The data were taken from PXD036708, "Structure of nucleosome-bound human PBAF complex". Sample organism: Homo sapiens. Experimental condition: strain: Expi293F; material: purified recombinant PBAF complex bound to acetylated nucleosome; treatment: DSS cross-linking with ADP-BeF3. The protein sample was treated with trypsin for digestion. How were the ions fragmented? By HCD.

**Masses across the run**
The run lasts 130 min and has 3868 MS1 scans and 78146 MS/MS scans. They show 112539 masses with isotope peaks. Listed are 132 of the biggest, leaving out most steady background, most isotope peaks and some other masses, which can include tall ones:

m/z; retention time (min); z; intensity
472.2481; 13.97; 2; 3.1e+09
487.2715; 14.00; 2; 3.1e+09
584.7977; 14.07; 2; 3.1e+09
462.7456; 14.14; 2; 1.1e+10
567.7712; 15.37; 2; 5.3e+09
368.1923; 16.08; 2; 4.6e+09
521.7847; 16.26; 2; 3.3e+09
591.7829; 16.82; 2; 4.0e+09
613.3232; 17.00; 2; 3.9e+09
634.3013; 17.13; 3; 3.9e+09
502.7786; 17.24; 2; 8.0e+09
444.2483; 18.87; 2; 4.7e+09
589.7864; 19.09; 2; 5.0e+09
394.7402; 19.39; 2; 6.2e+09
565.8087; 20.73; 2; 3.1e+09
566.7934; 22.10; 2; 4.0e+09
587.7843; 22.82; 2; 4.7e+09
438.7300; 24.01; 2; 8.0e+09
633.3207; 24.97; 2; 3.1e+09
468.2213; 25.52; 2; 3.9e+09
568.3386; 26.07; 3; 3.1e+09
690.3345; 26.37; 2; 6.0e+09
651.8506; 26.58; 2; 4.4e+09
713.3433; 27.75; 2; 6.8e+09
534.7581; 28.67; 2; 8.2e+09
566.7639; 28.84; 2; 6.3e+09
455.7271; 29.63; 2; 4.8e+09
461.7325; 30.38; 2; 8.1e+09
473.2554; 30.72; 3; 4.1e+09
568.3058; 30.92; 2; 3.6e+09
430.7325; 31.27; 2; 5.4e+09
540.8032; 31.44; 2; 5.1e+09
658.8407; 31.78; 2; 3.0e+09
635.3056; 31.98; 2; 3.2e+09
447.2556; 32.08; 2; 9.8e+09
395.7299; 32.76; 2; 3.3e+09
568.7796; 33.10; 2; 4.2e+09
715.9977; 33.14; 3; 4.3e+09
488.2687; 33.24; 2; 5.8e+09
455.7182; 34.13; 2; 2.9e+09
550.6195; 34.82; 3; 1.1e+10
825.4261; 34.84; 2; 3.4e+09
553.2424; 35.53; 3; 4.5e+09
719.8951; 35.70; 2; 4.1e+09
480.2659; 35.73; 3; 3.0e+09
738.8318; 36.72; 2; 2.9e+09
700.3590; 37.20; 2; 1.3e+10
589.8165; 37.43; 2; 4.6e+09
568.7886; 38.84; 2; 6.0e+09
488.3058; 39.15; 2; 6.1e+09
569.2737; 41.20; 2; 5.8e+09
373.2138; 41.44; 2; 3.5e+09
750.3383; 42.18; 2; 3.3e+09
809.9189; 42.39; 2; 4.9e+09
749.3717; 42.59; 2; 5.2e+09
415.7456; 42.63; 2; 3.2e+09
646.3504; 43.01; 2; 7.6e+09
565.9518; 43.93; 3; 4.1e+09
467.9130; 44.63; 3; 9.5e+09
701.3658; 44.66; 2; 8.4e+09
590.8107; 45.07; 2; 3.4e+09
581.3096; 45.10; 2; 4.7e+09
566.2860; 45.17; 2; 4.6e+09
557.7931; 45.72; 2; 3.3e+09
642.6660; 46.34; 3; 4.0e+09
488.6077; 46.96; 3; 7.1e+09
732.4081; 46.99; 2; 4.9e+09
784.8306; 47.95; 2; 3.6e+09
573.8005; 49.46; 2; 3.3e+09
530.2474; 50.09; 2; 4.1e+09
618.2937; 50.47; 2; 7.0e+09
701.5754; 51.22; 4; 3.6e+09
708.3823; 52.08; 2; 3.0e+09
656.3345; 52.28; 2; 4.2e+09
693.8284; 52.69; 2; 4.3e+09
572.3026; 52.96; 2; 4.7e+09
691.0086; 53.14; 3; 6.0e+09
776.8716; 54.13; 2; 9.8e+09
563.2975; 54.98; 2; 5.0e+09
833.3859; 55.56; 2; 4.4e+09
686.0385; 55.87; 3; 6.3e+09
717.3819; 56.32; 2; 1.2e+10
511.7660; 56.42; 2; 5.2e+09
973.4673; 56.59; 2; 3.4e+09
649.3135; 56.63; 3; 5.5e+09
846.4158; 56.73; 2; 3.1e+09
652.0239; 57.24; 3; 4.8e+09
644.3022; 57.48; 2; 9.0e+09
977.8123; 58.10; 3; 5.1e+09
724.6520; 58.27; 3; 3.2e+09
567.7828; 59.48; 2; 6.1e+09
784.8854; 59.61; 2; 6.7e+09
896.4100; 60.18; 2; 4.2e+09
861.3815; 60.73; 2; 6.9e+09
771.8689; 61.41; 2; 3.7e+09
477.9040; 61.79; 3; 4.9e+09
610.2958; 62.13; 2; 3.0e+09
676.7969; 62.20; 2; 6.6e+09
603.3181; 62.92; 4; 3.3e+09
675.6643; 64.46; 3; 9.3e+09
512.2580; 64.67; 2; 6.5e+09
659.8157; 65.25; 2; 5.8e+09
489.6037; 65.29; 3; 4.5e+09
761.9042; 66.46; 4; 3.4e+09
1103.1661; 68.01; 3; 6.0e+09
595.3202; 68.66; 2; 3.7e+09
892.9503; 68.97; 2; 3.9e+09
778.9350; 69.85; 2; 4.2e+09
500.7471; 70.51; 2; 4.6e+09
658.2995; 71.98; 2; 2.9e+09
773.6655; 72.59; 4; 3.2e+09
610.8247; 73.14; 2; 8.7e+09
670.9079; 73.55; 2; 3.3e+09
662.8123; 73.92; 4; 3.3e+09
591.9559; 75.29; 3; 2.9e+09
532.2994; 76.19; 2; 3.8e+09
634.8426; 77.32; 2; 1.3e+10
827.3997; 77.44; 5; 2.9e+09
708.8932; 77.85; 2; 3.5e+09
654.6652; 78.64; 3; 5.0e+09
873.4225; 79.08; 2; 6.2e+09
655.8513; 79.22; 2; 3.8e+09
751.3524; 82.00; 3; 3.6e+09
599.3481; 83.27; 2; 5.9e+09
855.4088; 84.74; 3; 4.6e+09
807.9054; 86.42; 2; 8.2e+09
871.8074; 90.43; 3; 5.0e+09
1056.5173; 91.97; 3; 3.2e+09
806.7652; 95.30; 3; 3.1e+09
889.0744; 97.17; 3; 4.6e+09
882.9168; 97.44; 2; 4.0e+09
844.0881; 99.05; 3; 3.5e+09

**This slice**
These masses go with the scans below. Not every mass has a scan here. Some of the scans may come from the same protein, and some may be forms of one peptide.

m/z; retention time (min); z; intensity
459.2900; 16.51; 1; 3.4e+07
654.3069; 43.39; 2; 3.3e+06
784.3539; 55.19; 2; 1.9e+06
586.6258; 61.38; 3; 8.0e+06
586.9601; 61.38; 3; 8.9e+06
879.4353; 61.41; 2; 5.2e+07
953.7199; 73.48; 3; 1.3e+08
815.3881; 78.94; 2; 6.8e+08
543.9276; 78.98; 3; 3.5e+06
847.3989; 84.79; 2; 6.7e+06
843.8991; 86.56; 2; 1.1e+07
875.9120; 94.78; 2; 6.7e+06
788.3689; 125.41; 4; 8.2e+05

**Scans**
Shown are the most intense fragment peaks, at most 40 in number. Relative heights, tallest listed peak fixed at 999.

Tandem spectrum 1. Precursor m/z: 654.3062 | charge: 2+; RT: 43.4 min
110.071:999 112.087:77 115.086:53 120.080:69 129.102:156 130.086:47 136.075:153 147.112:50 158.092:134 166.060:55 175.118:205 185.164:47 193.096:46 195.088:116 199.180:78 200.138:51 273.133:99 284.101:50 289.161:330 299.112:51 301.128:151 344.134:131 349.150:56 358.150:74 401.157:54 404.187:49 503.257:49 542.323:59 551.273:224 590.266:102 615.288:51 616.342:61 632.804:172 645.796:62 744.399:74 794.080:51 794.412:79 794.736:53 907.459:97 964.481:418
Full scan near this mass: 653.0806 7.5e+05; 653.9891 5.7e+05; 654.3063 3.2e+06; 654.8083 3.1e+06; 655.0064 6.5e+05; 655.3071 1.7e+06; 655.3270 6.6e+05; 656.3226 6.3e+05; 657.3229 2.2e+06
Annotation: 110.071: imm H | 112.087: imm R-NH3 | 136.075: imm Y | 158.092: y1-NH3 | 175.118: y1 | 195.088: int. HG | 289.161: y3 | 344.134: b2 | 349.150: int. GYQ | 358.150: int. HGY | 401.157: b3 | 404.187: y4 | 503.257: y5 | 551.273: y10^2+ | 616.342: y6 | 645.796: parent-NH3^2+ | 744.399: y7 | 907.459: y8 | 964.481: y9
Best hit: (+43.01)-YHGYQLVDGGR
Chance of being right: 90%
From: Transcriptional adapter 2-beta (TADA2B, Q86TJ2)

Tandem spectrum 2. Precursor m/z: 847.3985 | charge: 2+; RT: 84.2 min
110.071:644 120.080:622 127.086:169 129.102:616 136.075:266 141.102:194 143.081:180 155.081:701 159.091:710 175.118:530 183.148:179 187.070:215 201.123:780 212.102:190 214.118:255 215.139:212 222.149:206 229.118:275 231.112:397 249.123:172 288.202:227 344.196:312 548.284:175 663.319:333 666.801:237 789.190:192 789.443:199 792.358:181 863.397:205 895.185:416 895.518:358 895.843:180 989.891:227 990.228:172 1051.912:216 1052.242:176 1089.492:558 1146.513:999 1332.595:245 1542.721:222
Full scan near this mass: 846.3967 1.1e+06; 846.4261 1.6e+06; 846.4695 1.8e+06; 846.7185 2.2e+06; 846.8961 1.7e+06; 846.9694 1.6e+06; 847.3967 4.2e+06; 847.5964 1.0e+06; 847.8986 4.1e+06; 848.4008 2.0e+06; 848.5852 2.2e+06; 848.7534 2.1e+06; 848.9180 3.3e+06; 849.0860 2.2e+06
Annotation: 120.080: imm F | 127.086: int. GP-CO | 155.081: int. GP | 159.091: imm W | 175.118: y1 | 187.070: int. EG | 215.139: int. TL | 231.112: b2-H2O | 249.123: b2 | 344.196: b3-H2O | 548.284: b4 | 663.319: y6 | 666.801: y12^2+ | 792.358: y7 | 863.397: y8 | 1089.492: y10 | 1146.513: y11 | 1332.595: y12
Best hit: FTLWGPEAEGGWTSR
Chance of being right: 99%
From: Transcriptional adapter 2-beta (TADA2B, Q86TJ2)

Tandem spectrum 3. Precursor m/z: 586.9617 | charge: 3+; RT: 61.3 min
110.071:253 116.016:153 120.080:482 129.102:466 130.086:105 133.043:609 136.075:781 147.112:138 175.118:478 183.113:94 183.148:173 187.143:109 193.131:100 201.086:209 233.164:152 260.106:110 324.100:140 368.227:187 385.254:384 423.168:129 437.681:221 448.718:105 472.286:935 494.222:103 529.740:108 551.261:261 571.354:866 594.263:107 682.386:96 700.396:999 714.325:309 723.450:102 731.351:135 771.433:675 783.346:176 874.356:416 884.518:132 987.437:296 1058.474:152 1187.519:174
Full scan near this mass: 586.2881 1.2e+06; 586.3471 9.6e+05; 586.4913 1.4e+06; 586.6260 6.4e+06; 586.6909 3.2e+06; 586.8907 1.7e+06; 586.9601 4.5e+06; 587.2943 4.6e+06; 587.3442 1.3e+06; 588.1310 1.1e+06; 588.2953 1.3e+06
Annotation: 133.043: imm C(cam) | 136.075: imm Y | 175.118: y1 | 193.131: y3^2+ | 201.086: int. AE | 260.106: int. C(+57.02)V | 324.100: int. YC(+57.02) | 368.227: y3-NH3 | 385.254: y3 | 423.168: int. YC(+57.02)V | 437.681: b6^2+ | 472.286: y4 | 494.222: b7^2+ | 529.740: b8^2+ | 551.261: b4 | 571.354: y5 | 594.263: b9^2+ | 682.386: y6-H2O | 700.396: y6 | 714.325: b5 | 771.433: y7 | 874.356: b6 | 884.518: y8 | 987.437: b7 | 1058.474: b8 | 1187.519: b9
Best hit: KYC(+57.02)VYC(+57.02)LAEVSPLR isolated at M+1
Chance of being right: 99%
From: Transcriptional adapter 2-beta (TADA2B, Q86TJ2)

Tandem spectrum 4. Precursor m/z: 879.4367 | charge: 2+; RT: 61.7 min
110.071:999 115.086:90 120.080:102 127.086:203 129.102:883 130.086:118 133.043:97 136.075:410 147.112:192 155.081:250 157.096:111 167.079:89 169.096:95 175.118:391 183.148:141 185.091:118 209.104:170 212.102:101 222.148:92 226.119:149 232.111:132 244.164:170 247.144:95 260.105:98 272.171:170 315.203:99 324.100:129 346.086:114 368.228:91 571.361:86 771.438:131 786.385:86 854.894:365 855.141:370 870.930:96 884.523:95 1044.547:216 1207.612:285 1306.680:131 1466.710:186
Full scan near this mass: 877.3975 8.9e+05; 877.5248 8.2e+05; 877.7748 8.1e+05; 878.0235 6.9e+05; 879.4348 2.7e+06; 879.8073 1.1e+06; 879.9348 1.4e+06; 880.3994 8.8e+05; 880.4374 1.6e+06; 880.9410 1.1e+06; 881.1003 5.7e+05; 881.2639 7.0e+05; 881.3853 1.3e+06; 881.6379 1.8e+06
Annotation: 133.043: imm C(cam) | 136.075: imm Y | 175.118: y1 | 368.228: y3-NH3 | 571.361: y5 | 771.438: y7 | 870.930: parent-NH3^2+ | 884.523: y8 | 1044.547: y9 | 1207.612: y10 | 1306.680: y11 | 1466.710: y12
Best hit: KYC(+57.02)VYC(+57.02)LAEVSPLR
Chance of being right: 99%
From: Transcriptional adapter 2-beta (TADA2B, Q86TJ2)

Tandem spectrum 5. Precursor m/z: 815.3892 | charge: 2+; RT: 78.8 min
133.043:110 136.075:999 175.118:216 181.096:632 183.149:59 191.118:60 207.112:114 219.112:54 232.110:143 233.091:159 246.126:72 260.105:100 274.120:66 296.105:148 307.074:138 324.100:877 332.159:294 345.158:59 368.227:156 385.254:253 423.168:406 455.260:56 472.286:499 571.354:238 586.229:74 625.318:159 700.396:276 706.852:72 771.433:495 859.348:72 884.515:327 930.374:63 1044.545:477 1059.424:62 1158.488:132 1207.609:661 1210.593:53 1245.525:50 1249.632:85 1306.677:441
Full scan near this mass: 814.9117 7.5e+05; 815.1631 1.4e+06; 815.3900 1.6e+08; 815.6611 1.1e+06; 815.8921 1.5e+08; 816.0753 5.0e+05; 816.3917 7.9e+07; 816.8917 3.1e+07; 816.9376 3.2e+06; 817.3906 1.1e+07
Compared with scan 4, the neutral mass is about 128.10 Da lighter. Shared peaks include that scan's y1, y5, y7, y8, y9, y10 and y11.
Annotation: 133.043: imm C(cam) | 136.075: imm Y | 175.118: y1 | 232.110: int. C(+57.02)V-CO | 246.126: int. C(+57.02)L-CO | 260.105: int. C(+57.02)V | 274.120: int. C(+57.02)L | 296.105: a2 | 324.100: b2 | 345.158: int. C(+57.02)LA | 368.227: y3-NH3 | 385.254: y3 | 423.168: b3 | 455.260: y4-NH3 | 472.286: y4 | 571.354: y5 | 586.229: b4 | 700.396: y6 | 771.433: y7 | 859.348: b6 | 884.515: y8 | 930.374: b7 | 1044.545: y9 | 1059.424: b8 | 1158.488: b9 | 1207.609: y10 | 1245.525: b10 | 1306.677: y11
Best hit: YC(+57.02)VYC(+57.02)LAEVSPLR
Chance of being right: 99%
From: Transcriptional adapter 2-beta (TADA2B, Q86TJ2)

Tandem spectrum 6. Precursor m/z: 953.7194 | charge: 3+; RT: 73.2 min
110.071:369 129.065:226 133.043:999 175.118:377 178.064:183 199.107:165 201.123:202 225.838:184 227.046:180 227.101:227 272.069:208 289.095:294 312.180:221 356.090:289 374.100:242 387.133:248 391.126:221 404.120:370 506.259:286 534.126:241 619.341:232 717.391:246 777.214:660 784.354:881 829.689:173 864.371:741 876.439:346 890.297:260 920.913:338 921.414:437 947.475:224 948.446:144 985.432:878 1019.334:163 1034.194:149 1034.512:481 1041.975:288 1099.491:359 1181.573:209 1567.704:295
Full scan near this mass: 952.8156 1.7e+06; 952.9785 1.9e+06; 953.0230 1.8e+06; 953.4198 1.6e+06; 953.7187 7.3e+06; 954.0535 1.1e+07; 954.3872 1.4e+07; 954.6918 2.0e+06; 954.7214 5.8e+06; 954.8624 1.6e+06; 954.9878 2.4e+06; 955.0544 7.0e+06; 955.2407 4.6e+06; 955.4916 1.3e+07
Annotation: 110.071: imm H | 129.065: int. AG | 133.043: imm C(cam) | 175.118: y1 | 199.107: int. PE-CO | 227.046: b2-H2O | 227.101: int. PE | 289.095: int. C(+57.02)Q | 312.180: y2 | 356.090: b3-H2O | 374.100: b3 | 387.133: int. C(+57.02)PE | 391.126: int. TEC(+57.02) | 404.120: int. C(+57.02)QD | 506.259: y4 | 534.126: b4 | 619.341: y5 | 777.214: b6 | 784.354: y14^2+ | 864.371: y15^2+ | 876.439: y8 | 890.297: b7 | 920.913: y16^2+ | 921.414: y16^2+ isotope | 947.475: y9 | 985.432: y17^2+ | 1019.334: b8 | 1034.512: y10 | 1041.975: y18^2+ | 1099.491: y19^2+ | 1181.573: y11 | 1567.704: y14
Best hit: C(+39.99)TEC(+57.02)QDIELC(+57.02)PEC(+57.02)FSAGAEIGHHR
Chance of being right: 75%
From: Transcriptional adapter 2-beta (TADA2B, Q86TJ2), if the peptide is right

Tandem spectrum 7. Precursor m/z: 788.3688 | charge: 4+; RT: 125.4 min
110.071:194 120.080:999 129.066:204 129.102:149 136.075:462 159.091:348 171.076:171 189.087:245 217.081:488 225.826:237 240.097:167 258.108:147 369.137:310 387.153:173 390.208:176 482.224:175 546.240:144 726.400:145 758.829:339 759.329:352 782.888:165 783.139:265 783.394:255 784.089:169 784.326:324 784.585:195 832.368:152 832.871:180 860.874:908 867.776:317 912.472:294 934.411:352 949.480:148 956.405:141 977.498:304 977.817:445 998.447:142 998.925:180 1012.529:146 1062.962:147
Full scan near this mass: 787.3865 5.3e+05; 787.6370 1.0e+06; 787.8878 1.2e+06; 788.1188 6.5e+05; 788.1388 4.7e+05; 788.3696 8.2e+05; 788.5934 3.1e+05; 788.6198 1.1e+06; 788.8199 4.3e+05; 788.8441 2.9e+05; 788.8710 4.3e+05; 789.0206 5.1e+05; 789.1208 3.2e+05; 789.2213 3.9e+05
Annotation: 110.071: imm H | 120.080: imm F | 129.066: int. GA | 159.091: imm W | 240.097: int. EQ-H2O | 258.108: int. EQ | 369.137: b3-H2O | 387.153: b3 | 390.208: y4 | 482.224: b4-H2O | 726.400: b6 | 758.829: y14^2+ | 759.329: y14^2+ isotope | 832.368: y15^2+ | 832.871: y15^2+ isotope | 860.874: y16^2+ | 912.472: b8 | 934.411: y17^2+ | 998.447: y18^2+ | 1062.962: y19^2+
Best hit: EEQLLLDAIEQFGFGNWEDM(+15.99)AAHVGASR isolated at M+1
Chance of being right: 85%
From: Transcriptional adapter 2-beta (TADA2B, Q86TJ2)

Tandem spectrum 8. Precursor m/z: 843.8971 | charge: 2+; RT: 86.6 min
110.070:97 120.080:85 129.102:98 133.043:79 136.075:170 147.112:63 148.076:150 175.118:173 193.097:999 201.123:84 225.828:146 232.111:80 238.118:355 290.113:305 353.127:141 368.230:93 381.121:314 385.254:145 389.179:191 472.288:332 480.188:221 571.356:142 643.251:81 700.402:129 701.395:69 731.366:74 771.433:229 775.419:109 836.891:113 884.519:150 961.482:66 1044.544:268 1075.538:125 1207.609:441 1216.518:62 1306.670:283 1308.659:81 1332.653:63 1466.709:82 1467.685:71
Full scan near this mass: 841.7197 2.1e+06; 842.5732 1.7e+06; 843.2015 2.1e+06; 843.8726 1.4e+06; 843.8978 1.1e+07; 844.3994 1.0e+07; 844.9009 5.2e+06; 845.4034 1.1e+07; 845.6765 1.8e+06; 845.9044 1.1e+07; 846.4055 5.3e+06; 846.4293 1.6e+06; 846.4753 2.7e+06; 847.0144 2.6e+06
Relative to scan 5, this peptide measures about 57.02 Da heavier. The peaks in common include that scan's y4, y5, y6, y7, y8, y9, y10 and y11. Moved by the same mass: scan 5's b2 to 381.121, b3 to 480.188, b4 to 643.251.
Annotation: 133.043: imm C(cam) | 136.075: imm Y | 175.118: y1 | 193.097: a1 | 353.127: a2 | 368.230: y3-NH3 | 381.121: b2 | 385.254: y3 | 472.288: y4 | 480.188: b3 | 571.356: y5 | 643.251: b4 | 700.402: y6 | 771.433: y7 | 884.519: y8 | 1044.544: y9 | 1207.609: y10 | 1306.670: y11 | 1466.709: y12
Best hit: (+57.02)-YC(+57.02)VYC(+57.02)LAEVSPLR
Chance of being right: 90%
From: Transcriptional adapter 2-beta (TADA2B, Q86TJ2)

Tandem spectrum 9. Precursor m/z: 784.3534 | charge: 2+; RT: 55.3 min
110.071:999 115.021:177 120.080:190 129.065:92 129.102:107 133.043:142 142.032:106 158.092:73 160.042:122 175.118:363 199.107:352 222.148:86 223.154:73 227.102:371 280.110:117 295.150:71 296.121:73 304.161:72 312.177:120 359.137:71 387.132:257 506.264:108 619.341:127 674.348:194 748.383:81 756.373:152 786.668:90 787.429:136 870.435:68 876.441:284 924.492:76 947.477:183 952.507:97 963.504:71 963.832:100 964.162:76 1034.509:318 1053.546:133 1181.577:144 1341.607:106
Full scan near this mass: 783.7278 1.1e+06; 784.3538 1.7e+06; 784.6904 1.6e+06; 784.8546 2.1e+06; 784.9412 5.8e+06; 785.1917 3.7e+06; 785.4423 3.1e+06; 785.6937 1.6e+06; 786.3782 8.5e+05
Annotation: 110.071: imm H | 120.080: imm F | 129.065: int. AG | 133.043: imm C(cam) | 158.092: y1-NH3 | 175.118: y1 | 199.107: a2 | 227.102: b2 | 295.150: y2-NH3 | 312.177: y2 | 359.137: a3 | 387.132: b3 | 619.341: y5 | 748.383: y6 | 876.441: y8 | 947.477: y9 | 1034.509: y10 | 1181.577: y11 | 1341.607: y12
Best hit: PEC(+57.02)FSAGAEIGHHR
Chance of being right: 99%
From: Transcriptional adapter 2-beta (TADA2B, Q86TJ2)

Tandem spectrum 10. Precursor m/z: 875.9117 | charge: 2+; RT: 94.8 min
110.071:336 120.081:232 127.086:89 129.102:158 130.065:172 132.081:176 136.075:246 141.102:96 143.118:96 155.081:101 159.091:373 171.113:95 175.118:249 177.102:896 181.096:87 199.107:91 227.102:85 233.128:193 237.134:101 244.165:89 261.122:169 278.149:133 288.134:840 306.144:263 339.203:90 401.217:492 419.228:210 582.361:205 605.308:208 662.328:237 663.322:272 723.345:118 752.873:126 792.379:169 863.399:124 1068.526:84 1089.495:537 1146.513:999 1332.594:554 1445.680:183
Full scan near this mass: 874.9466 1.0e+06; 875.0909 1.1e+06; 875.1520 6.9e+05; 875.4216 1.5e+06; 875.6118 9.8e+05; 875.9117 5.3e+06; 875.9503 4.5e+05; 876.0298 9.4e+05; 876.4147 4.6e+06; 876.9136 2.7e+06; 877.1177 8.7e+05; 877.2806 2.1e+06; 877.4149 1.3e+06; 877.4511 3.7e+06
Against scan 2, the neutral mass is about 57.03 Da heavier. Shared peaks include scan 2's y1, y6, y8, y10, y11 and y12. Moved by the same mass: scan 2's b2 to 306.144, b4 to 605.308.
Annotation: 120.081: imm F | 127.086: int. GP-CO | 155.081: int. GP | 159.091: imm W | 175.118: y1 | 177.102: a1 | 199.107: int. PE-CO | 227.102: int. PE | 278.149: a2 | 288.134: b2-H2O | 306.144: b2 | 401.217: b3-H2O | 419.228: b3 | 605.308: b4 | 662.328: b5 | 663.322: y6 | 723.345: y13^2+ | 863.399: y8 | 1089.495: y10 | 1146.513: y11 | 1332.594: y12 | 1445.680: y13
Best hit: (+57.02)-FTLWGPEAEGGWTSR
Chance of being right: 65%
From: Transcriptional adapter 2-beta (TADA2B, Q86TJ2), if the peptide is right

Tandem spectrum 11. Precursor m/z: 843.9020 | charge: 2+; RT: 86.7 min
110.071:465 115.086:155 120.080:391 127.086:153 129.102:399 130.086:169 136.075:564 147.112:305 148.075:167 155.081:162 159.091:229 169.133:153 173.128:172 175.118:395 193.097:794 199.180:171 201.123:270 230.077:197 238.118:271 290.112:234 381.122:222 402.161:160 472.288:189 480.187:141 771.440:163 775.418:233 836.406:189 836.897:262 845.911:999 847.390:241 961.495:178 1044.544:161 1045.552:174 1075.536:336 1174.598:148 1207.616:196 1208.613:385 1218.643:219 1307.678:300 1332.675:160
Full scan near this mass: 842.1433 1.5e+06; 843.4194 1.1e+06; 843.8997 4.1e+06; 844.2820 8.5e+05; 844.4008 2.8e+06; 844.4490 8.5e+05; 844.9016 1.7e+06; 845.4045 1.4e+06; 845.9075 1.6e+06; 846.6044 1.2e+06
The same precursor as scan 8 and at about the same time. The peaks in common include that scan's b2, b3, y1, y4, y7, y9 and y10.
Annotation: 136.075: imm Y | 175.118: y1 | 193.097: a1 | 381.122: b2 | 472.288: y4 | 480.187: b3 | 771.440: y7 | 1044.544: y9 | 1045.552: y9 isotope | 1207.616: y10
Best hit: (+57.02)-YC(+57.02)VYC(+57.02)LAEVSPLR
Chance of being right: 85%
From: Transcriptional adapter 2-beta (TADA2B, Q86TJ2)

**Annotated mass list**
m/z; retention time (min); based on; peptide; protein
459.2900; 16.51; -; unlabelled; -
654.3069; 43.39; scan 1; (+43.01)-YHGYQLVDGGR; TADA2B
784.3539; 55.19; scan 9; PEC(+57.02)FSAGAEIGHHR; TADA2B
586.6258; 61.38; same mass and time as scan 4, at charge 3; KYC(+57.02)VYC(+57.02)LAEVSPLR; TADA2B
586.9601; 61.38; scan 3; KYC(+57.02)VYC(+57.02)LAEVSPLR isolated at M+1; TADA2B
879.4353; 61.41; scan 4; KYC(+57.02)VYC(+57.02)LAEVSPLR; TADA2B
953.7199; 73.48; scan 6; C(+39.99)TEC(+57.02)QDIELC(+57.02)PEC(+57.02)FSAGAEIGHHR (uncertain); TADA2B, if the peptide is right
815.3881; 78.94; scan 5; YC(+57.02)VYC(+57.02)LAEVSPLR; TADA2B
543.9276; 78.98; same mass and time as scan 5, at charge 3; YC(+57.02)VYC(+57.02)LAEVSPLR; TADA2B
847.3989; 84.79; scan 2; FTLWGPEAEGGWTSR; TADA2B
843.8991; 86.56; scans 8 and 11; (+57.02)-YC(+57.02)VYC(+57.02)LAEVSPLR; TADA2B
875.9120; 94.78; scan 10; (+57.02)-FTLWGPEAEGGWTSR (uncertain); TADA2B, if the peptide is right
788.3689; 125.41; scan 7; EEQLLLDAIEQFGFGNWEDM(+15.99)AAHVGASR isolated at M+1; TADA2B

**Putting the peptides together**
- Scans 1, 2, 3, 4, 5, 7, 8, 9 and 11: 6 peptides of Transcriptional adapter 2-beta (TADA2B, Q86TJ2). These scans cover residues 7-20, 33-46 and 48-101 of its 420 residues. Scans 6 and 10 may belong here too.